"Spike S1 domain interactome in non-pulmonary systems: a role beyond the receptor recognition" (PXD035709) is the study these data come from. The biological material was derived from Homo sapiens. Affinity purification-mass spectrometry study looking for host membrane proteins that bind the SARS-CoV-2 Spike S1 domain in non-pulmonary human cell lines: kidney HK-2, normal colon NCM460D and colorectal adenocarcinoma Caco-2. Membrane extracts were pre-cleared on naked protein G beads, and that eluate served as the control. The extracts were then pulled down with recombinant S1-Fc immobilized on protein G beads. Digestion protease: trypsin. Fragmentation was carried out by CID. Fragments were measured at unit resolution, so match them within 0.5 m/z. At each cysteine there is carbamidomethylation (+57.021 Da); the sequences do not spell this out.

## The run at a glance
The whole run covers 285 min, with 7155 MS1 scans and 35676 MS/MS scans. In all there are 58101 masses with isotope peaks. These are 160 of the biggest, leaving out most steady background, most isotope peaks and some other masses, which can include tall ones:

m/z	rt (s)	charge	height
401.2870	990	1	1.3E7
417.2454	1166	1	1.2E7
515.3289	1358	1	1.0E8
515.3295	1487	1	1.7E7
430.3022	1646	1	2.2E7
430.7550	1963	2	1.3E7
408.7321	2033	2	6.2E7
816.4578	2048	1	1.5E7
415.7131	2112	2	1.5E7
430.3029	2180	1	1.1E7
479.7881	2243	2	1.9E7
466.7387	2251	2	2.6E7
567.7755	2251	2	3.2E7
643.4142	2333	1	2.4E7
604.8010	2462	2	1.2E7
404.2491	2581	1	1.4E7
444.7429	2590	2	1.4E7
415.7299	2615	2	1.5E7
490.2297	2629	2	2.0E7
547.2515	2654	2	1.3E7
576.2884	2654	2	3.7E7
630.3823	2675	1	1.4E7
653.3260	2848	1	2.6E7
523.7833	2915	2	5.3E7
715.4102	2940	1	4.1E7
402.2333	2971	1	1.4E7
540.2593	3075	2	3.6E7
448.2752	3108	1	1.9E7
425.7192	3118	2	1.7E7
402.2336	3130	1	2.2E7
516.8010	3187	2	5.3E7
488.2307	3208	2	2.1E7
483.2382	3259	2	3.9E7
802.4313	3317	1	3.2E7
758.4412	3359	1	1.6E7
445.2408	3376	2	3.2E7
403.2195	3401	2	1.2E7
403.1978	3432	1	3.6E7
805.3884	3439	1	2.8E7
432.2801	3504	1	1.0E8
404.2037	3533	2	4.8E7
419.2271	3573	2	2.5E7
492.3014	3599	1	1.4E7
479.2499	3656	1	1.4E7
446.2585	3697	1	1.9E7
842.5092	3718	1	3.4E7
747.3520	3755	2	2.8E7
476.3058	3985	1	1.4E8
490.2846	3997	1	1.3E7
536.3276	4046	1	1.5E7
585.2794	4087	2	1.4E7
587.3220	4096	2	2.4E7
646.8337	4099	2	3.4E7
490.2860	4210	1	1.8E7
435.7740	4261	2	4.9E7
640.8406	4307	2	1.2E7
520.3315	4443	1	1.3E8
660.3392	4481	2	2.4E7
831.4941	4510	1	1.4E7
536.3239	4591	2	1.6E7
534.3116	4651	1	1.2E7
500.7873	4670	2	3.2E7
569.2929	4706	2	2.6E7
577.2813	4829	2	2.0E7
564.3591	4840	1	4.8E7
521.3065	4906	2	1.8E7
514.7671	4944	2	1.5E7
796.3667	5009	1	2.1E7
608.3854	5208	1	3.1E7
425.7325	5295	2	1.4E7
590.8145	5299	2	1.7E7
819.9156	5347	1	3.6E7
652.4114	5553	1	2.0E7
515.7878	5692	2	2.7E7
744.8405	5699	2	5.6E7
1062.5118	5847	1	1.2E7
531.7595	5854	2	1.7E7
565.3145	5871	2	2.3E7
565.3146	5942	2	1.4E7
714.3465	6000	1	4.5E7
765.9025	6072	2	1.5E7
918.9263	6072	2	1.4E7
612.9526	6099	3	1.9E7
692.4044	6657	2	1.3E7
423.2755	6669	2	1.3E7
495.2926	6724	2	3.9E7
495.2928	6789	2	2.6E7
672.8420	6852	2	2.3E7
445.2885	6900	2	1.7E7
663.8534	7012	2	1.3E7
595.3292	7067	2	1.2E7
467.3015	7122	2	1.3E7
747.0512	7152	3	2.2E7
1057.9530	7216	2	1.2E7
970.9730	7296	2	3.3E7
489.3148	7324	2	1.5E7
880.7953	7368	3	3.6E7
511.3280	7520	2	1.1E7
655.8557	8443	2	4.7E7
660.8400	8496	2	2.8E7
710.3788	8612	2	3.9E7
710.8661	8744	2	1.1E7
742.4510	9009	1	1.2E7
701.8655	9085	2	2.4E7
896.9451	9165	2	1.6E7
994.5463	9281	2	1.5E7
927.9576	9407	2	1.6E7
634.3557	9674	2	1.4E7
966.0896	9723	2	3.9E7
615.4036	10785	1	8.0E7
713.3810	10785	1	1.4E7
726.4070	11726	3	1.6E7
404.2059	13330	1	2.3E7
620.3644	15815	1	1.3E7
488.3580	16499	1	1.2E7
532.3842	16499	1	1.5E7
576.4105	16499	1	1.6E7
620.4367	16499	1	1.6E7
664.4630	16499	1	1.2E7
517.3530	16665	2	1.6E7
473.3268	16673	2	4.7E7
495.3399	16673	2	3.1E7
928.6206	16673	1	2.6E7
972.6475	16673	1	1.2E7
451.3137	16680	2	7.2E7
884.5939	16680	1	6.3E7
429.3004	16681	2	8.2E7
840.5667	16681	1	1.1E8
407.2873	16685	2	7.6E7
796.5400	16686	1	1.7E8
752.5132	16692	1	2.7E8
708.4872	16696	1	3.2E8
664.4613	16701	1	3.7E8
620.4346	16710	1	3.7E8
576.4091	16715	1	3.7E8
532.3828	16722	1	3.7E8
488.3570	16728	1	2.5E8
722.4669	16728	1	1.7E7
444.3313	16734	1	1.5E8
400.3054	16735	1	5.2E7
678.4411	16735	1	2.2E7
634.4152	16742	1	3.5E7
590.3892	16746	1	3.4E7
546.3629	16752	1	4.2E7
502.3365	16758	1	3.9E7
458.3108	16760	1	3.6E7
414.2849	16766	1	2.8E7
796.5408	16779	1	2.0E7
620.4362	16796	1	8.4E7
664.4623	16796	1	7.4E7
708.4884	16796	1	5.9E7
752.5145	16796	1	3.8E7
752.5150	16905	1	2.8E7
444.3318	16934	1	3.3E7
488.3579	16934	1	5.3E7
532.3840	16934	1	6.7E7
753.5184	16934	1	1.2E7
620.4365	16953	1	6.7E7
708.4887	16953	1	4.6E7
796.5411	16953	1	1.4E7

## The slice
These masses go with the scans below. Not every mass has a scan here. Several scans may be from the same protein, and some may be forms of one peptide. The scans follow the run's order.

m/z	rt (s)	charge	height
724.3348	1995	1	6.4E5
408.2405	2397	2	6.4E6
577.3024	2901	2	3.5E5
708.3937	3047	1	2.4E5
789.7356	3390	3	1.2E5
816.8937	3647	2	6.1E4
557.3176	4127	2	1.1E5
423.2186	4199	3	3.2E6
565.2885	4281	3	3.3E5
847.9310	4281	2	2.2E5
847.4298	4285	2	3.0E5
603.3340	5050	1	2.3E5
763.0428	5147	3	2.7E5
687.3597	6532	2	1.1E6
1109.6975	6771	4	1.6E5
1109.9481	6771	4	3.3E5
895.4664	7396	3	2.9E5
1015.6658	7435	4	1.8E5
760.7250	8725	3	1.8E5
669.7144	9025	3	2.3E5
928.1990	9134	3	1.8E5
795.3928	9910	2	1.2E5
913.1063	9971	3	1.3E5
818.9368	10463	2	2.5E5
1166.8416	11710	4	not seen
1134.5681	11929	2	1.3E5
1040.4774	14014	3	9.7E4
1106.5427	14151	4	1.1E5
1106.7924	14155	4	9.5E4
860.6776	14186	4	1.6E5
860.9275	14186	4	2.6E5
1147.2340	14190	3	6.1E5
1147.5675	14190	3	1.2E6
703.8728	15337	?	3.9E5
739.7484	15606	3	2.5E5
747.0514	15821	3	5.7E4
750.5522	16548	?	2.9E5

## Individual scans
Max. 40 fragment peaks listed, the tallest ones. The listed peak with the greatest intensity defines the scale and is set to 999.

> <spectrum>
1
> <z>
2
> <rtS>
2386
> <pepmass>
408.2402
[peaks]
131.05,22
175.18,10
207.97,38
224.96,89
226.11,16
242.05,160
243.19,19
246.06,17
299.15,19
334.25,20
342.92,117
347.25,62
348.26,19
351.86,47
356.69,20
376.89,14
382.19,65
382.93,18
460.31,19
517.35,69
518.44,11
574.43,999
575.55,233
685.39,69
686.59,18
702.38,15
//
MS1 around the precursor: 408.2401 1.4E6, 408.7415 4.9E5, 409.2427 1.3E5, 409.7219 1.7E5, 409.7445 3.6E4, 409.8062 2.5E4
Fragment assignments: b2-NH3 224.96, b2 242.05, y7-H2O²⁺ 342.92, y3 347.25, y7²⁺ 351.86, y5 517.35, y5 isotope 518.44, y6 574.43, y6 isotope 575.55, y7-NH3 685.39, y7-NH3 isotope 686.59
Possible sequences:
1) LQGGLTAR (confidence 99%)
From: Galectin-4 (LGALS4, P56470)

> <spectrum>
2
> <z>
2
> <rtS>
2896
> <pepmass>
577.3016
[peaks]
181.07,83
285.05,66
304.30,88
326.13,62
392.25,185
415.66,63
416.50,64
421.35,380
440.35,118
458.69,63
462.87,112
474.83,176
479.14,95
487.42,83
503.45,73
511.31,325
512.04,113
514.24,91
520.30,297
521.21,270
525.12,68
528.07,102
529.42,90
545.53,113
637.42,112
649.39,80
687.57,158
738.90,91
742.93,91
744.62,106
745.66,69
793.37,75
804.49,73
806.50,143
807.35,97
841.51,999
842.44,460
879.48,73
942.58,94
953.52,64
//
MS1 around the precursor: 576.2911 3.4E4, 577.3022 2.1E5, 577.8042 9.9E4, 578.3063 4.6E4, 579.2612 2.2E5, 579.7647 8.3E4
Fragment assignments: b5-H2O 392.25, y3 416.50, y7²⁺ 421.35, y4 487.42, y9-H2O²⁺ 511.31, b6-H2O or y9²⁺ 520.30, b7-H2O 649.39, y6 744.62, y7 841.51, y7 isotope 842.44, y8 942.58
Possible sequences:
1) GGPTPQEAIQR (confidence 99%)
From: Charged multivesicular body protein 4b (CHMP4B, Q9H444)

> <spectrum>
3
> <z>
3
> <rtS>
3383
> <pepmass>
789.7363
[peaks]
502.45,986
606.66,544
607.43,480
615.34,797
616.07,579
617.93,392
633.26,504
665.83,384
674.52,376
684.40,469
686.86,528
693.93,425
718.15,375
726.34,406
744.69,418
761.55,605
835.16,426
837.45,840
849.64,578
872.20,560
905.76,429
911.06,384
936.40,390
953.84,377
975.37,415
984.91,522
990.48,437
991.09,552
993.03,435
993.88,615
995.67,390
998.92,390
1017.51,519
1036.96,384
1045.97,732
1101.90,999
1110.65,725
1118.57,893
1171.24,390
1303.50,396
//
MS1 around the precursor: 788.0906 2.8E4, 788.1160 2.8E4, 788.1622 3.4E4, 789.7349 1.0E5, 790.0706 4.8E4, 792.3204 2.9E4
Fragment assignments: y4 502.45, y5-H2O 615.34, y5 633.26, y6 761.55, y20²⁺ 993.03, y8 1017.51, b23²⁺ 1110.65, y9 1118.57
Possible sequences:
1) GPVKPTGGPGGGGTQTQQQMNQLK with an M+1 precursor (confidence 60%)
From: Probable ATP-dependent RNA helicase DDX6 (DDX6, P26196), if the peptide is right

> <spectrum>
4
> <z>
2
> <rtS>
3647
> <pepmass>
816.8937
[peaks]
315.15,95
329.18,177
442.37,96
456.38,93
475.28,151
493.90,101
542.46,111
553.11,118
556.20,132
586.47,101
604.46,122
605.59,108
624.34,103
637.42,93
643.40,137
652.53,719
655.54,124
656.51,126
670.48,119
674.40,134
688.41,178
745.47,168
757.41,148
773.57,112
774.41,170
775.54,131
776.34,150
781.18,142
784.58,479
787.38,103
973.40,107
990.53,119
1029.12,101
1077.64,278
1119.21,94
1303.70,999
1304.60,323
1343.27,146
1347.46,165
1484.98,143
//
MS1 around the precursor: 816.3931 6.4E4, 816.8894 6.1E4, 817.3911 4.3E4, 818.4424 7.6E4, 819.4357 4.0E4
Fragment assignments: b3 329.18, y4 475.28, y5 604.46, b6-H2O 624.34, y12-H2O²⁺ 643.40, y12²⁺ 652.53, y14²⁺ 781.18, y9 990.53, y10 1077.64, y12 1303.70, y12 isotope 1304.60
Possible sequences:
1) AQEPESGLSEETQVK with an M+1 precursor (confidence 70%)
From: DNA-dependent protein kinase catalytic subunit (PRKDC, P78527), if the peptide is right

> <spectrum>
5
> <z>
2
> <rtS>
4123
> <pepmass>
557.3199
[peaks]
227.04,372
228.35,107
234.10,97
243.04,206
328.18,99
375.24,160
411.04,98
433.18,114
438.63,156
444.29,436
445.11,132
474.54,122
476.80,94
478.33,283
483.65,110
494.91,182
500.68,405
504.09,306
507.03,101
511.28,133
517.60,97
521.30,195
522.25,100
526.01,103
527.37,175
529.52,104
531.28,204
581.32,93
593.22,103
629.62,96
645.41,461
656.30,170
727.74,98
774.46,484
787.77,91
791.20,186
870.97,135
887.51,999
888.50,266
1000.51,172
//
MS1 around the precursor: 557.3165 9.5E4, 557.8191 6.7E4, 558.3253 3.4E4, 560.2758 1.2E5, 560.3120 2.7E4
Fragment assignments: b2 227.04, y3 375.24, y8²⁺ 444.29, y9²⁺ 500.68, y5 531.28, y6 645.41, y7 774.46, y8 887.51, y8 isotope 888.50, y9 1000.51
Possible sequences:
1) ILIENGVAER (confidence 99%)
From: RNA cytidine acetyltransferase (NAT10, Q9H0A0)

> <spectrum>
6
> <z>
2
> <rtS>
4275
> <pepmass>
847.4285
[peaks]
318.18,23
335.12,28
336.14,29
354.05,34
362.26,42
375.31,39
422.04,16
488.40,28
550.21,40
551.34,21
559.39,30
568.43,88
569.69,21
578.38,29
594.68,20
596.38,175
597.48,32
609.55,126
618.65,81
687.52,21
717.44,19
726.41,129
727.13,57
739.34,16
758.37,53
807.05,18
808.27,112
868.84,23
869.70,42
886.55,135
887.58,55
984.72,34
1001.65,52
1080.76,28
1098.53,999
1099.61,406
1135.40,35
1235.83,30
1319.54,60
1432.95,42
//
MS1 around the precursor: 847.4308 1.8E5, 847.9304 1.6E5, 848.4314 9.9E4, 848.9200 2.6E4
Fragment assignments: y3 375.31, y4 488.40, y5 559.39, a5 or b10²⁺ 568.43, b5-H2O 578.38, b5 596.38, b5 isotope 597.48, y11-H2O²⁺ 609.55, y11²⁺ 618.65, y6 687.52, y13²⁺ 726.41, y7 758.37, b7 808.27, y8 886.55, y8 isotope 887.58, y9 1001.65, y10-H2O 1080.76, y10 1098.53, y10 isotope 1099.61, b10 1135.40, y11 1235.83, b12 1319.54, b13 1432.95
Possible sequences:
1) LESEHPDQAQAILSR (confidence 99%)
From: Spectrin beta chain, non-erythrocytic 1 (SPTBN1, Q01082)

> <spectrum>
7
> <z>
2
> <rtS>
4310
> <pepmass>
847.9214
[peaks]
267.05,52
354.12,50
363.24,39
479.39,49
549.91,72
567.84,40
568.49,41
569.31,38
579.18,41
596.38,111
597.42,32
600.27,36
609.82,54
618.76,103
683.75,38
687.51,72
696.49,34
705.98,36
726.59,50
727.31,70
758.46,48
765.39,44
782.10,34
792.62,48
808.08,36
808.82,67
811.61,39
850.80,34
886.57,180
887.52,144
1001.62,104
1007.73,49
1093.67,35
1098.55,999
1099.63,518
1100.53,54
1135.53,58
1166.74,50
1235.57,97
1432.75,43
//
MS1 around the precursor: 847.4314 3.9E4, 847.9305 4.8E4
Fragment assignments: y10²⁺ 549.91, b5 596.38, b5 isotope 597.42, y11²⁺ 618.76, y6 687.51, y13²⁺ 726.59, y7 758.46, y8 886.57, y9 1001.62, y10 1098.55, y10 isotope 1099.63, b10 1135.53, y11 1235.57, b13 1432.75
Possible sequences:
1) LESEHPDQAQAILSR with an M+1 precursor (confidence 90%)
From: Spectrin beta chain, non-erythrocytic 1 (SPTBN1, Q01082)

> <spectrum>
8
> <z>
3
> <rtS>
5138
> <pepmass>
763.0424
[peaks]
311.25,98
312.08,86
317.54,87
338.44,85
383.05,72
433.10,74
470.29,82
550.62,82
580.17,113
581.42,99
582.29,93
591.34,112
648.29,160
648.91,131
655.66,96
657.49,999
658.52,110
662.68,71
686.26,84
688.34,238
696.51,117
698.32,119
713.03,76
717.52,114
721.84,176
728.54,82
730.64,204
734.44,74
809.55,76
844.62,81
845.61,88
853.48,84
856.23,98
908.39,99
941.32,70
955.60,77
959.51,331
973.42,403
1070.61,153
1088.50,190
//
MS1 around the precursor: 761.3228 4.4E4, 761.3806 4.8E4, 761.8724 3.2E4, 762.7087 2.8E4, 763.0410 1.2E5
Fragment assignments: y12-H2O²⁺ 648.29, y12²⁺ 657.49, y6 688.34, b13-H2O²⁺ 713.03, b13²⁺ 721.84, y16²⁺ 844.62, y9 959.51, b9 973.42, b20²⁺ or b10 1070.61, y10 1088.50
Possible sequences:
1) IKNENTEGSPQEDGVELEGLK with an M+1 precursor (confidence 90%)
From: DNA topoisomerase 2-alpha (TOP2A, P11388)

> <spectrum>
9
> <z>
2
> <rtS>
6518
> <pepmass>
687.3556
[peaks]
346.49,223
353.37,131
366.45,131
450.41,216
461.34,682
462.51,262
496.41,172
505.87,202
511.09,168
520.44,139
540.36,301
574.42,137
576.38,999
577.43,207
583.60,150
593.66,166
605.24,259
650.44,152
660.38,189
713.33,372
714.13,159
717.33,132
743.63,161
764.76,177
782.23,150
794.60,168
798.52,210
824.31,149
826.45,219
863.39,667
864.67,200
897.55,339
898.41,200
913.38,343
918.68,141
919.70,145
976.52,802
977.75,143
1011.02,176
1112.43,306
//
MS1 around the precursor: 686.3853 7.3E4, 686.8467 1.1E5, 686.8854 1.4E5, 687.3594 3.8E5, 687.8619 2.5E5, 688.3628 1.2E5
Fragment assignments: y4 461.34, y4 isotope 462.51, b6 511.09, y5 574.42, b8-H2O 782.23, y7 863.39, b9 913.38, y8 976.52, b11 1112.43
Possible sequences:
1) VAAGVLCELAQDK (confidence 90%)
From: Catenin beta-1 (CTNNB1, P35222) (or a close relative)

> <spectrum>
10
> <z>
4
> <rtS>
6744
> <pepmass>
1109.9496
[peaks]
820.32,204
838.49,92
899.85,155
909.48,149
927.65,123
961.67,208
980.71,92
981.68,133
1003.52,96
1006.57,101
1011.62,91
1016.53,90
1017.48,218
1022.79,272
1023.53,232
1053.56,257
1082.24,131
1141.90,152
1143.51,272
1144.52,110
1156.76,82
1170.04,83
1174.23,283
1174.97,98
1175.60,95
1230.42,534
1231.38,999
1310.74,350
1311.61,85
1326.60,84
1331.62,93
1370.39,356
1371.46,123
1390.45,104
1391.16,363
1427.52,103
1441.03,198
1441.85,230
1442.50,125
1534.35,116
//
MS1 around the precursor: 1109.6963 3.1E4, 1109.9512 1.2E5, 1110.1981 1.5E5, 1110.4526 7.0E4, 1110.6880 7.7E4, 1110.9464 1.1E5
Fragment assignments: y6 838.49, y7 909.48, y23³⁺ or b8 927.65, y15²⁺ 981.68, y17²⁺ 1053.56, y18²⁺ or y28-H2O³⁺ 1082.24, y9 1143.51, y9 isotope 1144.52, y21²⁺ 1230.42, y22²⁺ 1310.74, b12 1370.39, b12 isotope 1371.46, y23²⁺ 1390.45, b13 1427.52, y24²⁺ or y37³⁺ 1441.03
Possible sequences:
1) DIGCDQHTSCPVGQTCCPSLGGSWACCQLPHAVCCEDR with an M+1 precursor (confidence 80%)
From: Progranulin (GRN, P28799), if the peptide is right

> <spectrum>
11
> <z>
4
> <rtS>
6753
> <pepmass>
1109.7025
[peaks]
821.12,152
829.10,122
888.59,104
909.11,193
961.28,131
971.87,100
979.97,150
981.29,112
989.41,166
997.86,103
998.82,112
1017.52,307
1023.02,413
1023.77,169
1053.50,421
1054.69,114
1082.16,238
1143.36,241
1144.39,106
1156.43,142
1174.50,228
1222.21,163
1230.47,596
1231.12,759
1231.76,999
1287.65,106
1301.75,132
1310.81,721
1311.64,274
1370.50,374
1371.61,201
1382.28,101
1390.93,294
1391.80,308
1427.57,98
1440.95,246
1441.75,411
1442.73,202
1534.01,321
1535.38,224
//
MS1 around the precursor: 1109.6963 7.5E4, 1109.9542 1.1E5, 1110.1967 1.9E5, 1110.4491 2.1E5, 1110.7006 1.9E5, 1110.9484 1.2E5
Fragment assignments: b15²⁺ 829.10, y14²⁺ 888.59, y7 or b16²⁺ 909.11, y24³⁺ 961.28, y15²⁺ 981.29, y26³⁺ 1023.02, y17²⁺ 1053.50, y18²⁺ or y28-H2O³⁺ 1082.16, y9 1143.36, y9 isotope 1144.39, b10-H2O 1156.43, b10 1174.50, y21²⁺ 1230.47, y22²⁺ 1310.81, b12 1370.50, b12 isotope 1371.61, y23²⁺ 1390.93, b13 1427.57, y24²⁺ or y37³⁺ 1440.95, y26²⁺ 1534.01
Possible sequences:
1) DIGCDQHTSCPVGQTCCPSLGGSWACCQLPHAVCCEDR (confidence 90%)
From: Progranulin (GRN, P28799)

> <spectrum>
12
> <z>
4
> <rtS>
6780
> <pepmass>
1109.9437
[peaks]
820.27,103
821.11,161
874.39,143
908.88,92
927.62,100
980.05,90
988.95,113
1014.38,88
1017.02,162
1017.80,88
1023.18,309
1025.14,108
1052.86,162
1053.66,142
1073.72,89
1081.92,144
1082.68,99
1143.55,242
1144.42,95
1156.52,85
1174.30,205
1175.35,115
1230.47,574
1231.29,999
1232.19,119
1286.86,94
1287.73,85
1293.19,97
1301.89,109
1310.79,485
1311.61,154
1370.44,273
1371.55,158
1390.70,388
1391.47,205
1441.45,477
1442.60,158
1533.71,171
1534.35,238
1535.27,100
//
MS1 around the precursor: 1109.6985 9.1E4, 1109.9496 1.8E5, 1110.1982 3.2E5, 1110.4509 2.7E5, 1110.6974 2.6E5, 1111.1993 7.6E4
Fragment assignments: b16²⁺ 908.88, b17²⁺ 988.95, b9 1014.38, y26³⁺ 1023.18, y18²⁺ 1081.92, y9 1143.55, y9 isotope 1144.42, b10 1174.30, b10 isotope 1175.35, y21²⁺ 1230.47, y22²⁺ 1310.79, b12 1370.44, b12 isotope 1371.55, y23²⁺ 1390.70, y24²⁺ 1441.45, y26²⁺ 1533.71
Possible sequences:
1) DIGCDQHTSCPVGQTCCPSLGGSWACCQLPHAVCCEDR with an M+1 precursor (confidence 80%)
2) DIGCDQHTSCPVGQ[Deamidated]TCCPSLGGSWACCQLPHAVCCEDR (confidence 5%)
From: Progranulin (GRN, P28799)

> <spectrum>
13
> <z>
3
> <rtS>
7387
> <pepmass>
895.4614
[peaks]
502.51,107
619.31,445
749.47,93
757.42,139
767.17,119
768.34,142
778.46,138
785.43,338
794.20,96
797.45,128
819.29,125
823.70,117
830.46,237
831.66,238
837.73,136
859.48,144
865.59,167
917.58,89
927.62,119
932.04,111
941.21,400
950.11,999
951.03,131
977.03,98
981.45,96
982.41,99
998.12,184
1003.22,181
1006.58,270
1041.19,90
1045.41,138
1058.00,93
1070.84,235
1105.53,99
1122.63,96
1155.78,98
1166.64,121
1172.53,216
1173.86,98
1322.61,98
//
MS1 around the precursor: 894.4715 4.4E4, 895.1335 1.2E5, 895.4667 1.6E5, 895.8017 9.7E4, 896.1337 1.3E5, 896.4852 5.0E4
Fragment assignments: a7 757.42, b7-NH3 768.34, b7 785.43, y15²⁺ 794.20, y8 830.46, y9 917.58, b17²⁺ 927.62, y18-H2O²⁺ 941.21, y18²⁺ 950.11, y19²⁺ 1006.58, y10 1045.41, y20²⁺ 1070.84, b11-H2O 1166.64
Possible sequences:
1) VTTEIQLPSQSPVEEQSPASLSSLR with an M+1 precursor (confidence 85%)
From: LIM domain only protein 7 (LMO7, Q8WWI1)

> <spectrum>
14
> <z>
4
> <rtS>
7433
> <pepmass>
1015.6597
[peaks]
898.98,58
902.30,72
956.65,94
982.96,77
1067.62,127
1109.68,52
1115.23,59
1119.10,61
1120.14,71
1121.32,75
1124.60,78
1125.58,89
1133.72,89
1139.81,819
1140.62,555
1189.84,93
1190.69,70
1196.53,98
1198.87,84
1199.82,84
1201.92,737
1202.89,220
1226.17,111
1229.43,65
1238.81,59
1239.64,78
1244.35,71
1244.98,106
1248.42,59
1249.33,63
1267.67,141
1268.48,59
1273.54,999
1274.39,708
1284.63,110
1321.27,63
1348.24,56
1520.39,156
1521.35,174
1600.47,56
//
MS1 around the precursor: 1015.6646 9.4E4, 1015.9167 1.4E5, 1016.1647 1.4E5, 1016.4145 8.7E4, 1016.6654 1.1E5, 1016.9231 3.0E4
Fragment assignments: y26³⁺ 1067.62, y18²⁺ 1119.10, y10 1125.58, y28³⁺ 1139.81, y19²⁺ 1198.87, y29³⁺ 1201.92, y20²⁺ 1248.42, y32-H2O³⁺ or y11-H2O 1267.67, y32³⁺ 1273.54, y22²⁺ 1348.24, y25²⁺ 1520.39
Possible sequences:
1) LQSGAWGCCPFTQAVCCEDHIHCCPAGFTCDTQ[Deamidated]K (confidence 30%)
2) LQSGAWGCCPFTQAVCCEDHIHCCPAGFTCDTQK with an M+1 precursor (confidence 25%)
3) LQSGAWGCCPFTQ[Deamidated]AVCCEDHIHCCPAGFTCDTQK (confidence 10%)
4) LQ[Deamidated]SGAWGCCPFTQAVCCEDHIHCCPAGFTCDTQK (confidence 5%)
From: Progranulin (GRN, P28799), if the peptide is right

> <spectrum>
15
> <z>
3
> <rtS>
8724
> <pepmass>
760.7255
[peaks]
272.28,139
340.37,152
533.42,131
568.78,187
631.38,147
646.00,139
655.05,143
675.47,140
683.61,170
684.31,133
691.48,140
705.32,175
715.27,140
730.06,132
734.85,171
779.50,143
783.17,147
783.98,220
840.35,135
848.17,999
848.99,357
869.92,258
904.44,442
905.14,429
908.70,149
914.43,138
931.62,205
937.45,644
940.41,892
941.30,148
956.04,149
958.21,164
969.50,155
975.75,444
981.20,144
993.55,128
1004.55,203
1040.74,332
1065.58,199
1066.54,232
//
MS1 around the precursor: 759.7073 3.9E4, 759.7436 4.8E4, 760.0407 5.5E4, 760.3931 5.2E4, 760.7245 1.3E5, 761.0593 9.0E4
Fragment assignments: b3 272.28, y9²⁺ 533.42, y10²⁺ 568.78, y12-H2O²⁺ 646.00, y12²⁺ 655.05, y13²⁺ 683.61, y16²⁺ 848.17, y17²⁺ 904.44, b9 914.43, y18²⁺ 940.41, y19²⁺ 1004.55, y9 1065.58
Possible sequences:
1) EAAEAIEAEGATAPLTELLHSR with an M+1 precursor (confidence 40%)
From: Catenin beta-1 (CTNNB1, P35222), if the peptide is right

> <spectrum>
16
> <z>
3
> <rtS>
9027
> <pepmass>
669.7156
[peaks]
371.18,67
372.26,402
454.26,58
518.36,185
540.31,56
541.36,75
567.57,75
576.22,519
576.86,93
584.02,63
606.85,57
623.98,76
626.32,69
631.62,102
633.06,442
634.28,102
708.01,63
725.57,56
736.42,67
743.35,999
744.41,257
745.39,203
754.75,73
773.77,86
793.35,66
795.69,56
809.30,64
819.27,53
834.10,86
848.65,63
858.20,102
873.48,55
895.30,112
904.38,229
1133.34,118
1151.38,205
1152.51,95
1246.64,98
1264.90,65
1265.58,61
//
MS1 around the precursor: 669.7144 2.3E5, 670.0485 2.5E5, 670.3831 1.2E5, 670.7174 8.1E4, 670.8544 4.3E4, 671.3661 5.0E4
Fragment assignments: y8²⁺ 518.36, y10²⁺ or b6 631.62, y6 725.57
Possible sequences:
1) GFVDLVIKVYFKDTHPK with an M+1 precursor (confidence 35%)
From: NADH-cytochrome b5 reductase 3 (CYB5R3, P00387), if the peptide is right

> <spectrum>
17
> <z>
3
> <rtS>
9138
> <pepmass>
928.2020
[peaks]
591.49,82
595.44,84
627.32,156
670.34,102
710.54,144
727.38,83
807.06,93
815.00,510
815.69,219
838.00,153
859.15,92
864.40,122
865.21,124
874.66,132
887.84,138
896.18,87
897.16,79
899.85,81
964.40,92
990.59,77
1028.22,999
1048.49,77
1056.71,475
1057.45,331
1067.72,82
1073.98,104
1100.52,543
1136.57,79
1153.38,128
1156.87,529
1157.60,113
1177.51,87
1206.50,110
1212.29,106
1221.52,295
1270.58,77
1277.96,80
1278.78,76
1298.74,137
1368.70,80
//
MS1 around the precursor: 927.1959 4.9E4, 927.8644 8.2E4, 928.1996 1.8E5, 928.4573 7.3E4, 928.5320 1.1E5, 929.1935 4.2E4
Fragment assignments: y6 627.32, b6 670.34, b7 727.38, y16²⁺ 815.00, y17²⁺ 864.40, y20²⁺ 1028.22, y21²⁺ 1056.71, y22²⁺ 1100.52, b11-NH3 1136.57, b11 1153.38, y23²⁺ 1156.87, y24-H2O²⁺ 1212.29, y24²⁺ 1221.52, y25²⁺ 1277.96
Possible sequences:
1) NLLEISGPETVPLPNVPSIALPSKPAK with an M+1 precursor (confidence 80%)
2) NLLEISGPETVPLPN[Deamidated]VPSIALPSKPAK (confidence 5%)
A deamidated peptide is hard to tell from a heavier isotope of the unmodified one.
From: Charged multivesicular body protein 4b (CHMP4B, Q9H444)

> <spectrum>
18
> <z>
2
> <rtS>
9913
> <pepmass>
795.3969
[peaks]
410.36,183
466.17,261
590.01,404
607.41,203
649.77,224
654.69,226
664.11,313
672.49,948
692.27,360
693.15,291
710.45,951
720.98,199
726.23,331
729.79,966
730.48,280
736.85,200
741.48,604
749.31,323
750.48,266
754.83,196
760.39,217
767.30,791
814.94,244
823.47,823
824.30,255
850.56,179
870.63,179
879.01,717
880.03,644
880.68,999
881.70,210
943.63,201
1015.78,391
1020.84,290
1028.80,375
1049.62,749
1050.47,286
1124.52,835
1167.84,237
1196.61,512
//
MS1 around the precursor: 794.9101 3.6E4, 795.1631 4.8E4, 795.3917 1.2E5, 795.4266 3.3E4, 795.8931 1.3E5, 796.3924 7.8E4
Fragment assignments: b4 466.17, b12²⁺ 672.49, b6-H2O 692.27, b6 710.45, y6 726.23, b7 767.30, y7 823.47, y7 isotope 824.30, y8 880.68, y8 isotope 881.70, b10 1049.62, b10 isotope 1050.47, y10 1124.52, b11 1196.61
Possible sequences:
1) ITHNPFGPGQFFDL (confidence 99%)
From: Galectin-4 (LGALS4, P56470)

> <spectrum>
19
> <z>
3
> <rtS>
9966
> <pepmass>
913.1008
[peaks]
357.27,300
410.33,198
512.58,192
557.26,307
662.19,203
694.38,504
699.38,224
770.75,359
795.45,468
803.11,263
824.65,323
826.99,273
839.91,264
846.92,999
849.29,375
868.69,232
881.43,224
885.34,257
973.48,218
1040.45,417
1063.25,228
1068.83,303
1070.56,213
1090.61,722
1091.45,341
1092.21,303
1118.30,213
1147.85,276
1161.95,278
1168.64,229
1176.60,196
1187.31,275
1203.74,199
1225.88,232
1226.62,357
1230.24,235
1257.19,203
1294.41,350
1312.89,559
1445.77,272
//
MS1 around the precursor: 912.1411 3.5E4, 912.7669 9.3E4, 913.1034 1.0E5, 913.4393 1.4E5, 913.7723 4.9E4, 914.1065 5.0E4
Fragment assignments: b3 357.27, y4 557.26, b14²⁺ 824.65, b21³⁺ 826.99, y18²⁺ 1068.83, y9 1090.61, y10 1203.74, y12-NH3 1445.77
Possible sequences:
1) VEKDENYVNAIMQLGSIM[Oxidation]EHCIK (confidence 80%)

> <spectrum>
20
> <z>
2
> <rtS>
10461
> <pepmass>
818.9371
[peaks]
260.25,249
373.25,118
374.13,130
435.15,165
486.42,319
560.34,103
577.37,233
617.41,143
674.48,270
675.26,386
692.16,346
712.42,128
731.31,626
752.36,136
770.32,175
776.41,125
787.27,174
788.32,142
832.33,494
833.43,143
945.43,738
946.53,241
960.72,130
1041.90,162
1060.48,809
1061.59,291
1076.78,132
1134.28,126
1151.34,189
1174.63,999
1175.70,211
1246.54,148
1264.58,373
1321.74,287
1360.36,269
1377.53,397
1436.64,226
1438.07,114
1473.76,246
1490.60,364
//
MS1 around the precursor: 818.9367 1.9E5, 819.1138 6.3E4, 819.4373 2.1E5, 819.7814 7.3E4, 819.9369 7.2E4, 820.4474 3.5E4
Fragment assignments: y2 260.25, y3 373.25, a4 435.15, y4 486.42, y5 617.41, b6 692.16, y6 731.31, b7-H2O 787.27, y7 832.33, y7 isotope 833.43, y8 945.43, y8 isotope 946.53, y9 1060.48, y9 isotope 1061.59, b10-NH3 1134.28, b10 1151.34, y10 1174.63, y10 isotope 1175.70, b11-H2O 1246.54, b11 1264.58, y11 1321.74, b12 1377.53, y12 1436.64, b13 1490.60
Possible sequences:
1) LSDFNDITNMLLLK (confidence 99%)
From: DNA-dependent protein kinase catalytic subunit (PRKDC, P78527)

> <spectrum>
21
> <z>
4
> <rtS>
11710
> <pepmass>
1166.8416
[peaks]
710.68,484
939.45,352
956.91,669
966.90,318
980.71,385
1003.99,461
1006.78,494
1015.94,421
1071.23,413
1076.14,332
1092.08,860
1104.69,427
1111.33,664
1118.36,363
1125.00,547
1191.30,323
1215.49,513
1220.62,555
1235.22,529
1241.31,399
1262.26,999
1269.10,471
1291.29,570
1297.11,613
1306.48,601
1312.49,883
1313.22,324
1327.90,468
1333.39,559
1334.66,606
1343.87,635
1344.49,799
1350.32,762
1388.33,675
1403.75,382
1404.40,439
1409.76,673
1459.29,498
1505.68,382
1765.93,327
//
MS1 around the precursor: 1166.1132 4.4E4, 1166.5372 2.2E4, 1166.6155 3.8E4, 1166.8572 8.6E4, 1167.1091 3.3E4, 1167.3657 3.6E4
Fragment assignments: y29³⁺ 1118.36, y31³⁺ 1215.49
Possible sequences:
1) LAHHLVALYYQSEEQAEEELLDMAVLKDYIAYAHSTIMPR with an M+3 precursor (confidence 35%)
From: DNA replication licensing factor MCM4 (MCM4, P33991), if the peptide is right

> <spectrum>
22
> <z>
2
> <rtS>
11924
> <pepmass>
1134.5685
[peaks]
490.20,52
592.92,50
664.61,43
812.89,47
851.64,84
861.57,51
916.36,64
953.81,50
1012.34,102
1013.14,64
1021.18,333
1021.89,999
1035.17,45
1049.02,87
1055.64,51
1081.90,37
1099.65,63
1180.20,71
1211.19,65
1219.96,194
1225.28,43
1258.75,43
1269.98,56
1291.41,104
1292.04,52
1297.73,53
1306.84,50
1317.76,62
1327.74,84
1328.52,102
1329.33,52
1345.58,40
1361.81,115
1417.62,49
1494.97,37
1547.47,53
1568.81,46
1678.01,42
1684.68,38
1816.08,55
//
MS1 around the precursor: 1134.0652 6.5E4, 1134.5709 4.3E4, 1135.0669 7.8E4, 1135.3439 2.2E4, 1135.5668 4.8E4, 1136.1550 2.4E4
Fragment assignments: y4 490.20, y11²⁺ 664.61, y7 851.64, y17-H2O²⁺ 1012.34, y17²⁺ 1021.18, b11 1317.76, y11 1327.74, y13 1568.81
Possible sequences:
1) LIPEMDQIFTEVEMTTLEK with an M+1 precursor (confidence 60%)
From: Hypoxia up-regulated protein 1 (HYOU1, Q9Y4L1), if the peptide is right

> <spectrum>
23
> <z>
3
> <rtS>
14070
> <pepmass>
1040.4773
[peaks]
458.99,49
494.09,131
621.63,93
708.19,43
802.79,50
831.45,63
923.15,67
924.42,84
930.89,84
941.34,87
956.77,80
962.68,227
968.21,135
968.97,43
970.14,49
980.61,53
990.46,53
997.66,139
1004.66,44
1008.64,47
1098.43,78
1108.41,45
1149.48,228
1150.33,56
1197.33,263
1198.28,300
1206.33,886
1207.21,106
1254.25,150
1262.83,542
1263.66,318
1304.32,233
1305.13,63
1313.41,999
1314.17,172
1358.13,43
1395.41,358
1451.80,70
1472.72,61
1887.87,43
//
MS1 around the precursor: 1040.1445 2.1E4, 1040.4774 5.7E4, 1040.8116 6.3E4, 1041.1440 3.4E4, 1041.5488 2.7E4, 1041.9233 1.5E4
Fragment assignments: b4 494.09, b6 708.19, b8 923.15, y23-NH3³⁺ or y23-H2O³⁺ 924.42, y15²⁺ 941.34, y24³⁺ 968.21, y16²⁺ 997.66, y18²⁺ 1098.43, b10-NH3 1108.41, y19²⁺ 1149.48, y20-H2O²⁺ or y20-NH3²⁺ 1197.33, y20²⁺ 1206.33, y21²⁺ 1262.83, y22-H2O²⁺ or y22-NH3²⁺ 1304.32, y22²⁺ 1313.41, y11 1395.41, y24²⁺ 1451.80, b25²⁺ 1472.72
Possible sequences:
1) DTNYTLNTDSLDWALYDHLMDFLADR with an M+1 precursor (confidence 70%)
2) DTNYTLN[Deamidated]TDSLDWALYDHLMDFLADR (confidence 15%)
A deamidated peptide is hard to tell from a heavier isotope of the unmodified one.
From: Complement component 1 Q subcomponent-binding protein, mitochondrial (C1QBP, Q07021)

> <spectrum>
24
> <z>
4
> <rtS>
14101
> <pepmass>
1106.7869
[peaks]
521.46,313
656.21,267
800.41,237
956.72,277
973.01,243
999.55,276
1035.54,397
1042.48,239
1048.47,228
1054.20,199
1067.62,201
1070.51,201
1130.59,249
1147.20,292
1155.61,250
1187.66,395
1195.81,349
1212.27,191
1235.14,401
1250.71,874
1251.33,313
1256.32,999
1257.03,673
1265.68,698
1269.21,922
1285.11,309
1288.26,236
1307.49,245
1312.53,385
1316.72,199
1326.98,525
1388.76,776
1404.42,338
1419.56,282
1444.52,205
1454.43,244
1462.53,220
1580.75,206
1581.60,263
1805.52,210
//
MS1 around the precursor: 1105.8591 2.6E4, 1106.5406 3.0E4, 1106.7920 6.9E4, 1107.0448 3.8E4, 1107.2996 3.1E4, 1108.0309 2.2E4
Fragment assignments: y5 521.46, b5 656.21, y9 999.55, y21²⁺ 1155.61, b22²⁺ 1257.03, y23²⁺ 1269.21, y24²⁺ 1312.53, b26-H2O²⁺ 1454.43
Possible sequences:
1) LQWDIPGECQEVIETSLNTANLLANDVDFHSFPFVAFGK with an M+2 precursor (confidence 20%)
2) LQWDIPGECQ[Deamidated]EVIETSLNTANLLANDVDFHSFPFVAFGK with an M+1 precursor (confidence 15%)
3) LQWDIPGECQEVIETSLN[Deamidated]TANLLANDVDFHSFPFVAFGK with an M+1 precursor (confidence 10%)
A deamidated peptide is hard to tell from a heavier isotope of the unmodified one.
From: Carnitine O-palmitoyltransferase 1, liver isoform (CPT1A, P50416), if the peptide is right

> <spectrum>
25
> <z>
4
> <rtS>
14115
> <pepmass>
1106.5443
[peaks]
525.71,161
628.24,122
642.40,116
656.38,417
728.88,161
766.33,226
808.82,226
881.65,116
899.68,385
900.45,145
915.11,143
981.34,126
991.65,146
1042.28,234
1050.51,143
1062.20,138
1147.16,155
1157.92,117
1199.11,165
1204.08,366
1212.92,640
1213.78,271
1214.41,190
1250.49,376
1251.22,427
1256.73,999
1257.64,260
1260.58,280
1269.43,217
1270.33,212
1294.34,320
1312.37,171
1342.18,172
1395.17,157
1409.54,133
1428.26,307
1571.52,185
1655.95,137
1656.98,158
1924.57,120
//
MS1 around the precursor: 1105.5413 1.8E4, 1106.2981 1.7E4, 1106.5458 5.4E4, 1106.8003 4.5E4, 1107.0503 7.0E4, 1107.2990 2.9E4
Fragment assignments: y11²⁺ 642.40, b5 656.38, y22³⁺ 808.82, y16²⁺ 899.68, y22²⁺ 1212.92, y34-H2O³⁺ 1250.49, b22²⁺ 1256.73, y23²⁺ 1269.43, y35³⁺ 1294.34
Possible sequences:
1) LQWDIPGECQEVIETSLNTANLLANDVDFHSFPFVAFGK with an M+1 precursor (confidence 20%)
2) LQWDIPGECQEVIETSLNTANLLAN[Deamidated]DVDFHSFPFVAFGK (confidence 10%)
3) LQWDIPGECQ[Deamidated]EVIETSLNTANLLANDVDFHSFPFVAFGK (confidence 5%)
4) LQWDIPGECQEVIETSLN[Deamidated]TANLLANDVDFHSFPFVAFGK (confidence 5%)
From: Carnitine O-palmitoyltransferase 1, liver isoform (CPT1A, P50416), if the peptide is right

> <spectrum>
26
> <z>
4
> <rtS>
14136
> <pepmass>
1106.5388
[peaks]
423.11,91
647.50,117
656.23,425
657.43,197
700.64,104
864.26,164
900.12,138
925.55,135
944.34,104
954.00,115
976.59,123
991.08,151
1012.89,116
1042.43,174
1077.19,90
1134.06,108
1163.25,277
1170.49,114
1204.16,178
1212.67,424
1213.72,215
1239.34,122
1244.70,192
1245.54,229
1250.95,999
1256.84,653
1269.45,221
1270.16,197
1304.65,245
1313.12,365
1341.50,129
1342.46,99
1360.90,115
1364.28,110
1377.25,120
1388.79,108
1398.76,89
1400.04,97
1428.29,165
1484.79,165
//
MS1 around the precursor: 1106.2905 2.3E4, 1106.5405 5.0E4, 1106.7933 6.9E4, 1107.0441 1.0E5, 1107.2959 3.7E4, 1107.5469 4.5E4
Fragment assignments: b5 656.23, b5 isotope 657.43, y16²⁺ or b15²⁺ 900.12, b20-H2O²⁺ 1134.06, y22-H2O²⁺ 1204.16, y22²⁺ 1212.67, b22²⁺ or y34³⁺ 1256.84, y23²⁺ 1269.45, y24²⁺ or b23²⁺ 1313.12, y12 1398.76, y26²⁺ 1428.29, y27²⁺ 1484.79
Possible sequences:
1) LQWDIPGECQEVIETSLNTANLLAN[Deamidated]DVDFHSFPFVAFGK (confidence 50%)
2) LQWDIPGECQEVIETSLN[Deamidated]TANLLANDVDFHSFPFVAFGK (confidence 10%)
3) LQWDIPGECQEVIETSLNTAN[Deamidated]LLANDVDFHSFPFVAFGK (confidence 5%)
Positional isomers that this scan does not fully resolve.
From: Carnitine O-palmitoyltransferase 1, liver isoform (CPT1A, P50416), if the peptide is right

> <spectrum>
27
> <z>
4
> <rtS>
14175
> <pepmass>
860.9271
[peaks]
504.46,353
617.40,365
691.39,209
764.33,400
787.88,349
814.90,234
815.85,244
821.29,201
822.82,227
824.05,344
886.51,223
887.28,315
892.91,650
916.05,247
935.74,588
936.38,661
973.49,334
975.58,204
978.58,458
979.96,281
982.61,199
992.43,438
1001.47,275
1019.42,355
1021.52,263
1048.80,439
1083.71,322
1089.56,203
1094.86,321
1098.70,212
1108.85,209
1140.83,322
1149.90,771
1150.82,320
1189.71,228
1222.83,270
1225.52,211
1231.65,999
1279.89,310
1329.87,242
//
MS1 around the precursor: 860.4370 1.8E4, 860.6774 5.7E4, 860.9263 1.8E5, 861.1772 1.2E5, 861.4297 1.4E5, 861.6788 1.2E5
Fragment assignments: y4 504.46, y5 617.40, y6 764.33, y15-H2O²⁺ 916.05, y24³⁺ 936.38, y16²⁺ 975.58, y8 978.58, y17²⁺ 1019.42, b19²⁺ 1021.52, b21²⁺ 1149.90, y20²⁺ 1189.71, b22-H2O²⁺ 1222.83, b22²⁺ 1231.65, b24-H2O²⁺ 1329.87
Possible sequences:
1) GVDNTFADELVELSTALEHQEYITFLEDLK with an M+1 precursor (confidence 85%)
From: Complement component 1 Q subcomponent-binding protein, mitochondrial (C1QBP, Q07021)

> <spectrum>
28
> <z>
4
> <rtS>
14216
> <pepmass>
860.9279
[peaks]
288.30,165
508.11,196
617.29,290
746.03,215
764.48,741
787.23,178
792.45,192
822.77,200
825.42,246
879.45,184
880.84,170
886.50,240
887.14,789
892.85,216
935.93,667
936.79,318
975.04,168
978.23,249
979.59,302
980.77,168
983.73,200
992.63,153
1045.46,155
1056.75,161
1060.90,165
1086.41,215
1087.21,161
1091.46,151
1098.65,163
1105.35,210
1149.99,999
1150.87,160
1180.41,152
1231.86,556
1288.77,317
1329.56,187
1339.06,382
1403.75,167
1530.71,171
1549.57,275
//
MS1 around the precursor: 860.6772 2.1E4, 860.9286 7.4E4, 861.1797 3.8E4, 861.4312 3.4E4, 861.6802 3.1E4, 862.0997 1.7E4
Fragment assignments: y5 617.29, b14²⁺ 746.03, y6 764.48, b16-H2O²⁺ 822.77, b17-H2O²⁺ 879.45, b10-NH3 1045.46, b21²⁺ 1149.99, b22²⁺ 1231.86, b24-H2O²⁺ 1329.56, b24²⁺ 1339.06, y24²⁺ or b13 1403.75
Possible sequences:
1) GVDNTFADELVELSTALEHQEYITFLEDLK with an M+1 precursor (confidence 55%)
2) GVDN[Deamidated]TFADELVELSTALEHQEYITFLEDLK (confidence 20%)
3) GVDNTFADELVELSTALEHQ[Deamidated]EYITFLEDLK (confidence 5%)
From: Complement component 1 Q subcomponent-binding protein, mitochondrial (C1QBP, Q07021)

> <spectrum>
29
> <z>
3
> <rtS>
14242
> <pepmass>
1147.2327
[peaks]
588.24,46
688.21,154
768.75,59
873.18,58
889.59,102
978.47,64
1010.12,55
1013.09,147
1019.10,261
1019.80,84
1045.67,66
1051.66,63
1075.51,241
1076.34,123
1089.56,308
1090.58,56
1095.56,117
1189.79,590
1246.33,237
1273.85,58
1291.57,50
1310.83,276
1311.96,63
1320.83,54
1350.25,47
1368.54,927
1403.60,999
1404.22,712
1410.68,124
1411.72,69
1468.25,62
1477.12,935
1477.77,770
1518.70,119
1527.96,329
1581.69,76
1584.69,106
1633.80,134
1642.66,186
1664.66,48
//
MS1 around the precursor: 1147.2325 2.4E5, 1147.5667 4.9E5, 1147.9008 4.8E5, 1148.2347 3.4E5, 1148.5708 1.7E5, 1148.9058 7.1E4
Fragment assignments: b7-NH3 688.21, y14²⁺ 889.59, y8 978.47, y17-H2O²⁺ 1010.12, y17²⁺ or y26³⁺ 1019.10, y18²⁺ 1075.51, y28³⁺ 1095.56, y20²⁺ 1189.79, y21²⁺ 1246.33, y22²⁺ 1310.83, y23²⁺ 1368.54, b13 or y24²⁺ 1403.60, y25-H2O²⁺ 1468.25, y25²⁺ 1477.12, y12-NH3 or y26-H2O²⁺ 1518.70, y26²⁺ 1527.96, b28-H2O²⁺ 1581.69, y27²⁺ 1584.69, y28²⁺ 1642.66, y13 1664.66
Possible sequences:
1) GVDNTFADELVELSTALEHQEYITFLEDLK (confidence 99%)
From: Complement component 1 Q subcomponent-binding protein, mitochondrial (C1QBP, Q07021)

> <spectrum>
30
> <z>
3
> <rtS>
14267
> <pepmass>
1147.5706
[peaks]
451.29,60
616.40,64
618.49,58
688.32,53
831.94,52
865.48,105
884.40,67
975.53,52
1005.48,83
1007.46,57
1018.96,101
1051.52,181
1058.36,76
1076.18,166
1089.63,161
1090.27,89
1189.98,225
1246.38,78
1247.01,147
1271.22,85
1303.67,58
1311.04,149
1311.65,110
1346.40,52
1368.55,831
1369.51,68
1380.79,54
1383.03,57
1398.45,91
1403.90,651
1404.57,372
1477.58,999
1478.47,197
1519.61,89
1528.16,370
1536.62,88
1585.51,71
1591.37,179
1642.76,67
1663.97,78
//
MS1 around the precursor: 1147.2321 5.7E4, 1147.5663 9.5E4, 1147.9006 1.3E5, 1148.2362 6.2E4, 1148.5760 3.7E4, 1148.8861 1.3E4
Fragment assignments: no ion series assigned
Possible sequences: none found

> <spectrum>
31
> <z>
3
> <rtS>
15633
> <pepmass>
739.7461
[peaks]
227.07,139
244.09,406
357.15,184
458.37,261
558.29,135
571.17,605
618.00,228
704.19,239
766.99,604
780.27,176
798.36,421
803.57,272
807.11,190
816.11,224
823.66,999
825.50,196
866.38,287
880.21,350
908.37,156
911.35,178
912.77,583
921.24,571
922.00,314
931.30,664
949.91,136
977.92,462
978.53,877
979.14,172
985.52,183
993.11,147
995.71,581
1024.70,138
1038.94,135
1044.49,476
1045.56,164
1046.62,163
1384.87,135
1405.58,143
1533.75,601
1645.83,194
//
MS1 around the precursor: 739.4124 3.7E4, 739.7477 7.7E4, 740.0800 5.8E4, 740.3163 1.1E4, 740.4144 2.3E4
Fragment assignments: b2 227.07, y2 244.09, y3 357.15, y4 458.37, y5 571.17, b6 704.19, b13²⁺ 766.99, b7 803.57, b14²⁺ 823.66, b15²⁺ 880.21, y8 912.77, b8 931.30, b17-H2O²⁺ 977.92, y17²⁺ 995.71, b9 1044.49, b9 isotope 1045.56, b14 1645.83
Possible sequences:
1) LLSQDFVQIMEDIILTLPK with an M+1 precursor (confidence 90%)
From: Probable ATP-dependent RNA helicase DDX6 (DDX6, P26196)

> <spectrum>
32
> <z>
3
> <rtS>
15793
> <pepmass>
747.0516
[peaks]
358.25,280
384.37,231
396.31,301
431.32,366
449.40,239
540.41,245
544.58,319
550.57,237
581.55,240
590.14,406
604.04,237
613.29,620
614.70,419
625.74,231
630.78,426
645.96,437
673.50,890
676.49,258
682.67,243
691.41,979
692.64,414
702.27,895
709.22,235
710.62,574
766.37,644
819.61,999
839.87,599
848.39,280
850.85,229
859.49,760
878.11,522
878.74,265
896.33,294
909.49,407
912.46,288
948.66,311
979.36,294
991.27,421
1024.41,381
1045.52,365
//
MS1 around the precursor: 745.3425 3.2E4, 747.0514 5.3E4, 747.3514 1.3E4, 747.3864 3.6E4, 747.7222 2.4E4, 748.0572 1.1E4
Fragment assignments: no ion series assigned
Possible sequences: not identified

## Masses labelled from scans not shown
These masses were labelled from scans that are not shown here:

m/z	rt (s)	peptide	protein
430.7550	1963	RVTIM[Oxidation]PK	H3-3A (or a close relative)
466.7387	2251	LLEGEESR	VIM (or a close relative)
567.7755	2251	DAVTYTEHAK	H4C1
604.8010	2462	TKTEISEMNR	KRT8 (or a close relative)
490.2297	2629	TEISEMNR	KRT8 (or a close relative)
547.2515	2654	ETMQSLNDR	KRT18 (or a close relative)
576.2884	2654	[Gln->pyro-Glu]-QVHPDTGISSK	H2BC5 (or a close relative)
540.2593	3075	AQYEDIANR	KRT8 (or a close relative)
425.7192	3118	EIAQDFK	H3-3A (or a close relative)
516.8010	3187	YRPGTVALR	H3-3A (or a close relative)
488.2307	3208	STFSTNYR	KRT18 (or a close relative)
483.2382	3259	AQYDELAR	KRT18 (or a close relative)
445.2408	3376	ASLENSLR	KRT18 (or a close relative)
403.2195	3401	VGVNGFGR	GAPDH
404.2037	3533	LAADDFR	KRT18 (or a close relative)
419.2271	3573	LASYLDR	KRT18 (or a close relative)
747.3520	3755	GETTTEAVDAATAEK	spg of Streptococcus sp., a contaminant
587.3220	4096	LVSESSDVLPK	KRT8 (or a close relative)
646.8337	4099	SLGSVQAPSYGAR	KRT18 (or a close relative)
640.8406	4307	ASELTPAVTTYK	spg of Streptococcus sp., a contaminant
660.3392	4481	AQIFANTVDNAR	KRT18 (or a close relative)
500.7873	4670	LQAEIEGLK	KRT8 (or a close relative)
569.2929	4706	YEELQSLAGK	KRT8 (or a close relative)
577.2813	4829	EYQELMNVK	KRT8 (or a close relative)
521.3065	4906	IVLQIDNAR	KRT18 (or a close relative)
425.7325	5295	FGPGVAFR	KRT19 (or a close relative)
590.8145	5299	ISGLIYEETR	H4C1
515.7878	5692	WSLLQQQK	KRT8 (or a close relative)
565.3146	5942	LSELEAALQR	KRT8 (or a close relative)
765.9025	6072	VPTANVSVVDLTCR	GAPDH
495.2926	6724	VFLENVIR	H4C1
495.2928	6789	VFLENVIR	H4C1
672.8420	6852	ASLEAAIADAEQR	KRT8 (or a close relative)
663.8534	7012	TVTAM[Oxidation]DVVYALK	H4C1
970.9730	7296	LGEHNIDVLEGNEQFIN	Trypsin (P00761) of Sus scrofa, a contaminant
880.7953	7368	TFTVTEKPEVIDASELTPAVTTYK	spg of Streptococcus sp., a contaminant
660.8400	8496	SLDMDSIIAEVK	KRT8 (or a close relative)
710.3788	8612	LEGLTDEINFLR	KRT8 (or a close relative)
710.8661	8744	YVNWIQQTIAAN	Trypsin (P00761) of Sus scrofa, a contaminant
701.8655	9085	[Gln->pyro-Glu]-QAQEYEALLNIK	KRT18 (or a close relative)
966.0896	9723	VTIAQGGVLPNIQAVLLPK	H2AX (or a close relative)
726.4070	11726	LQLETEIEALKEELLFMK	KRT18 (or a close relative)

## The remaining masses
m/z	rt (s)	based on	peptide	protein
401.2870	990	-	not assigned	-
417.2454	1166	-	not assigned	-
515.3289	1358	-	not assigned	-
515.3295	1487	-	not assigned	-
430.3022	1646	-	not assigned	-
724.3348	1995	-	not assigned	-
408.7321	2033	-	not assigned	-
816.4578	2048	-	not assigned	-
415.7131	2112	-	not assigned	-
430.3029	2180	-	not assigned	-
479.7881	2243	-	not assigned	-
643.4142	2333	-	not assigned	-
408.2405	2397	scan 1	LQGGLTAR	LGALS4
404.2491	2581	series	probably an ethoxylated polymer, in a series 44.026 Da apart in neutral mass	-
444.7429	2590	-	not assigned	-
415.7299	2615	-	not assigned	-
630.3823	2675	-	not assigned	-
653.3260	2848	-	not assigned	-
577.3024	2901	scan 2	GGPTPQEAIQR	CHMP4B
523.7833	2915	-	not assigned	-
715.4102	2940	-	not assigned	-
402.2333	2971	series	probably an ethoxylated polymer, in a series 44.026 Da apart in neutral mass	-
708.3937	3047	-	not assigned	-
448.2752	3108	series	probably an ethoxylated polymer, in a series 44.026 Da apart in neutral mass	-
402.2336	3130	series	probably an ethoxylated polymer, in a series 44.026 Da apart in neutral mass	-
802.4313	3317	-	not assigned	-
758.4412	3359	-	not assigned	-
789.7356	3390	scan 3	GPVKPTGGPGGGGTQTQQQMNQLK with an M+1 precursor (uncertain)	DDX6, if the peptide is right
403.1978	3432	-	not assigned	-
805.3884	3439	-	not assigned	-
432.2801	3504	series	probably an ethoxylated polymer, in a series 44.026 Da apart in neutral mass	-
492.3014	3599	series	probably an ethoxylated polymer, in a series 44.026 Da apart in neutral mass	-
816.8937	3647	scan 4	AQEPESGLSEETQVK with an M+1 precursor (uncertain)	PRKDC, if the peptide is right
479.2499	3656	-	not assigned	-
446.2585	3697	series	probably an ethoxylated polymer, in a series 44.026 Da apart in neutral mass	-
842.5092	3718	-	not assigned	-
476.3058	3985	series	probably an ethoxylated polymer, in a series 44.026 Da apart in neutral mass	-
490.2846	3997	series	probably an ethoxylated polymer, in a series 44.026 Da apart in neutral mass	-
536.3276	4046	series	probably an ethoxylated polymer, in a series 44.026 Da apart in neutral mass	-
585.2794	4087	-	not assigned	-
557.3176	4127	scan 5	ILIENGVAER	NAT10
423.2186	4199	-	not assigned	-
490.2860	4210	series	probably an ethoxylated polymer, in a series 44.026 Da apart in neutral mass	-
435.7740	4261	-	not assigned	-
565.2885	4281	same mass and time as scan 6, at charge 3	LESEHPDQAQAILSR	SPTBN1
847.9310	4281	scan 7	LESEHPDQAQAILSR with an M+1 precursor	SPTBN1
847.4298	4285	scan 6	LESEHPDQAQAILSR	SPTBN1
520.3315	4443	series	probably an ethoxylated polymer, in a series 44.026 Da apart in neutral mass	-
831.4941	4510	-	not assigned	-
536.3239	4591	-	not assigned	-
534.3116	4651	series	probably an ethoxylated polymer, in a series 44.026 Da apart in neutral mass	-
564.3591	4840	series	probably an ethoxylated polymer, in a series 44.026 Da apart in neutral mass	-
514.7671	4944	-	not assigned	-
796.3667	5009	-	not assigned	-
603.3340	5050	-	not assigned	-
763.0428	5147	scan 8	IKNENTEGSPQEDGVELEGLK with an M+1 precursor	TOP2A
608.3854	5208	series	probably an ethoxylated polymer, in a series 44.026 Da apart in neutral mass	-
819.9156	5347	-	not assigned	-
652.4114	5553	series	probably an ethoxylated polymer, in a series 44.026 Da apart in neutral mass	-
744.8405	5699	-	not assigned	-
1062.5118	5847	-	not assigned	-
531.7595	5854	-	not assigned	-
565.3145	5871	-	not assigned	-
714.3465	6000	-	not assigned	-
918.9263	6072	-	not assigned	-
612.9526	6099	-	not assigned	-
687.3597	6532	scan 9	VAAGVLCELAQDK	CTNNB1 (or a close relative)
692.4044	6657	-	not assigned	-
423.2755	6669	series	probably an ethoxylated polymer, in a series 44.026 Da apart in neutral mass	-
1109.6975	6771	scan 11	DIGCDQHTSCPVGQTCCPSLGGSWACCQLPHAVCCEDR	GRN
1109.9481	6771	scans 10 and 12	DIGCDQHTSCPVGQTCCPSLGGSWACCQLPHAVCCEDR with an M+1 precursor (uncertain)	GRN, if the peptide is right
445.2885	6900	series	probably an ethoxylated polymer, in a series 44.026 Da apart in neutral mass	-
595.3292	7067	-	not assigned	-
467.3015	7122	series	probably an ethoxylated polymer, in a series 44.026 Da apart in neutral mass	-
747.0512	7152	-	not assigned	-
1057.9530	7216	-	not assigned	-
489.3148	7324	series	probably an ethoxylated polymer, in a series 44.026 Da apart in neutral mass	-
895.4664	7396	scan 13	VTTEIQLPSQSPVEEQSPASLSSLR with an M+1 precursor	LMO7
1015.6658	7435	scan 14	LQSGAWGCCPFTQAVCCEDHIHCCPAGFTCDTQ[Deamidated]K (only a guess)	GRN, if the peptide is right
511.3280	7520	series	probably an ethoxylated polymer, in a series 44.026 Da apart in neutral mass	-
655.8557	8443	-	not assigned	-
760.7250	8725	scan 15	EAAEAIEAEGATAPLTELLHSR with an M+1 precursor (only a guess)	CTNNB1, if the peptide is right
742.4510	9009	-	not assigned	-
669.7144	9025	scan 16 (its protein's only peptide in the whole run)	GFVDLVIKVYFKDTHPK with an M+1 precursor (only a guess)	CYB5R3, if the peptide is right (rests on one peptide)
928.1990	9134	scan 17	NLLEISGPETVPLPNVPSIALPSKPAK with an M+1 precursor (uncertain)	CHMP4B
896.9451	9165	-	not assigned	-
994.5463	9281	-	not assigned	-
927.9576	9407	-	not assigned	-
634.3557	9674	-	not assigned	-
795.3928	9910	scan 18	ITHNPFGPGQFFDL	LGALS4
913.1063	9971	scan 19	VEKDENYVNAIMQLGSIM[Oxidation]EHCIK (uncertain)	-
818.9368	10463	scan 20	LSDFNDITNMLLLK	PRKDC
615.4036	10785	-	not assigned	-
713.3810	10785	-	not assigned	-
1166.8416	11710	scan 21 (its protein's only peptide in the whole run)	LAHHLVALYYQSEEQAEEELLDMAVLKDYIAYAHSTIMPR with an M+3 precursor (only a guess)	MCM4, if the peptide is right (rests on one peptide)
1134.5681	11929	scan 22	LIPEMDQIFTEVEMTTLEK with an M+1 precursor (uncertain)	HYOU1, if the peptide is right
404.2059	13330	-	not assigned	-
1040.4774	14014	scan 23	DTNYTLNTDSLDWALYDHLMDFLADR with an M+1 precursor (uncertain)	C1QBP
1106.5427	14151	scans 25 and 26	LQWDIPGECQEVIETSLNTANLLAN[Deamidated]DVDFHSFPFVAFGK (uncertain)	CPT1A, if the peptide is right
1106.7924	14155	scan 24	LQWDIPGECQEVIETSLNTANLLANDVDFHSFPFVAFGK with an M+2 precursor (only a guess)	CPT1A, if the peptide is right
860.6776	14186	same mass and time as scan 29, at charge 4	GVDNTFADELVELSTALEHQEYITFLEDLK	C1QBP
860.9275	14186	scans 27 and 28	GVDNTFADELVELSTALEHQEYITFLEDLK with an M+1 precursor	C1QBP
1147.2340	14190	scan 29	GVDNTFADELVELSTALEHQEYITFLEDLK	C1QBP
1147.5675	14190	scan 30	not assigned	-
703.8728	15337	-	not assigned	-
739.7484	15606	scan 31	LLSQDFVQIMEDIILTLPK with an M+1 precursor	DDX6
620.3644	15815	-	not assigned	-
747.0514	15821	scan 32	not assigned	-
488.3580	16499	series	probably an ethoxylated polymer, in a series 44.026 Da apart in neutral mass	-
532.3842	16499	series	probably an ethoxylated polymer, in a series 44.026 Da apart in neutral mass	-
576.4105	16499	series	probably an ethoxylated polymer, in a series 44.026 Da apart in neutral mass	-
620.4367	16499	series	probably an ethoxylated polymer, in a series 44.026 Da apart in neutral mass	-
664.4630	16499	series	probably an ethoxylated polymer, in a series 44.026 Da apart in neutral mass	-
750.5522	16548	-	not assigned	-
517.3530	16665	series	probably an ethoxylated polymer, in a series 44.026 Da apart in neutral mass	-
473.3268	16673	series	probably an ethoxylated polymer, in a series 44.026 Da apart in neutral mass	-
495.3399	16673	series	probably an ethoxylated polymer, in a series 44.026 Da apart in neutral mass	-
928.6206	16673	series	probably an ethoxylated polymer, in a series 44.026 Da apart in neutral mass	-
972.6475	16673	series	probably an ethoxylated polymer, in a series 44.026 Da apart in neutral mass	-
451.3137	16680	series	probably an ethoxylated polymer, in a series 44.026 Da apart in neutral mass	-
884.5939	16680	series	probably an ethoxylated polymer, in a series 44.026 Da apart in neutral mass	-
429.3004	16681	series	probably an ethoxylated polymer, in a series 44.026 Da apart in neutral mass	-
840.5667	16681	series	probably an ethoxylated polymer, in a series 44.026 Da apart in neutral mass	-
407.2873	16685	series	probably an ethoxylated polymer, in a series 44.026 Da apart in neutral mass	-
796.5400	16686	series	probably an ethoxylated polymer, in a series 44.026 Da apart in neutral mass	-
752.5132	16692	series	probably an ethoxylated polymer, in a series 44.026 Da apart in neutral mass	-
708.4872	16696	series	probably an ethoxylated polymer, in a series 44.026 Da apart in neutral mass	-
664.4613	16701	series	probably an ethoxylated polymer, in a series 44.026 Da apart in neutral mass	-
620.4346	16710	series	probably an ethoxylated polymer, in a series 44.026 Da apart in neutral mass	-
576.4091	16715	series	probably an ethoxylated polymer, in a series 44.026 Da apart in neutral mass	-
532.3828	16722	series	probably an ethoxylated polymer, in a series 44.026 Da apart in neutral mass	-
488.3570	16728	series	probably an ethoxylated polymer, in a series 44.026 Da apart in neutral mass	-
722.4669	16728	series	probably an ethoxylated polymer, in a series 44.026 Da apart in neutral mass	-
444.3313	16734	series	probably an ethoxylated polymer, in a series 44.026 Da apart in neutral mass	-
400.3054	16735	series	probably an ethoxylated polymer, in a series 44.026 Da apart in neutral mass	-
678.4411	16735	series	probably an ethoxylated polymer, in a series 44.026 Da apart in neutral mass	-
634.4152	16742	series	probably an ethoxylated polymer, in a series 44.026 Da apart in neutral mass	-
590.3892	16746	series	probably an ethoxylated polymer, in a series 44.026 Da apart in neutral mass	-
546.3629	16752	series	probably an ethoxylated polymer, in a series 44.026 Da apart in neutral mass	-
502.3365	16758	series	probably an ethoxylated polymer, in a series 44.026 Da apart in neutral mass	-
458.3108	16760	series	probably an ethoxylated polymer, in a series 44.026 Da apart in neutral mass	-
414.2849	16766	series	probably an ethoxylated polymer, in a series 44.026 Da apart in neutral mass	-
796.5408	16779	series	probably an ethoxylated polymer, in a series 44.026 Da apart in neutral mass	-
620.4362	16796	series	probably an ethoxylated polymer, in a series 44.026 Da apart in neutral mass	-
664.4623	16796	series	probably an ethoxylated polymer, in a series 44.026 Da apart in neutral mass	-
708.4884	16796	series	probably an ethoxylated polymer, in a series 44.026 Da apart in neutral mass	-
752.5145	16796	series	probably an ethoxylated polymer, in a series 44.026 Da apart in neutral mass	-
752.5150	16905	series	probably an ethoxylated polymer, in a series 44.026 Da apart in neutral mass	-
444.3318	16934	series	probably an ethoxylated polymer, in a series 44.026 Da apart in neutral mass	-
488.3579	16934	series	probably an ethoxylated polymer, in a series 44.026 Da apart in neutral mass	-
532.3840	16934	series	probably an ethoxylated polymer, in a series 44.026 Da apart in neutral mass	-
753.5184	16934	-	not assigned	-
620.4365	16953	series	probably an ethoxylated polymer, in a series 44.026 Da apart in neutral mass	-
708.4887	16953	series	probably an ethoxylated polymer, in a series 44.026 Da apart in neutral mass	-
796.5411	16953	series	probably an ethoxylated polymer, in a series 44.026 Da apart in neutral mass	-

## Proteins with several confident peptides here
- Scans 1 and 18: 2 peptides of Galectin-4 (LGALS4, P56470). These scans cover residues 198-205 and 263-276 of its 323 residues.
- Scans 2 and 17: 2 peptides of Charged multivesicular body protein 4b (CHMP4B, Q9H444). These scans cover residues 18-28 and 179-205 of its 224 residues.
- Scans 23, 27, 28 and 29: 2 peptides of Complement component 1 Q subcomponent-binding protein, mitochondrial (C1QBP, Q07021). These scans cover residues 221-276 of its 282 residues.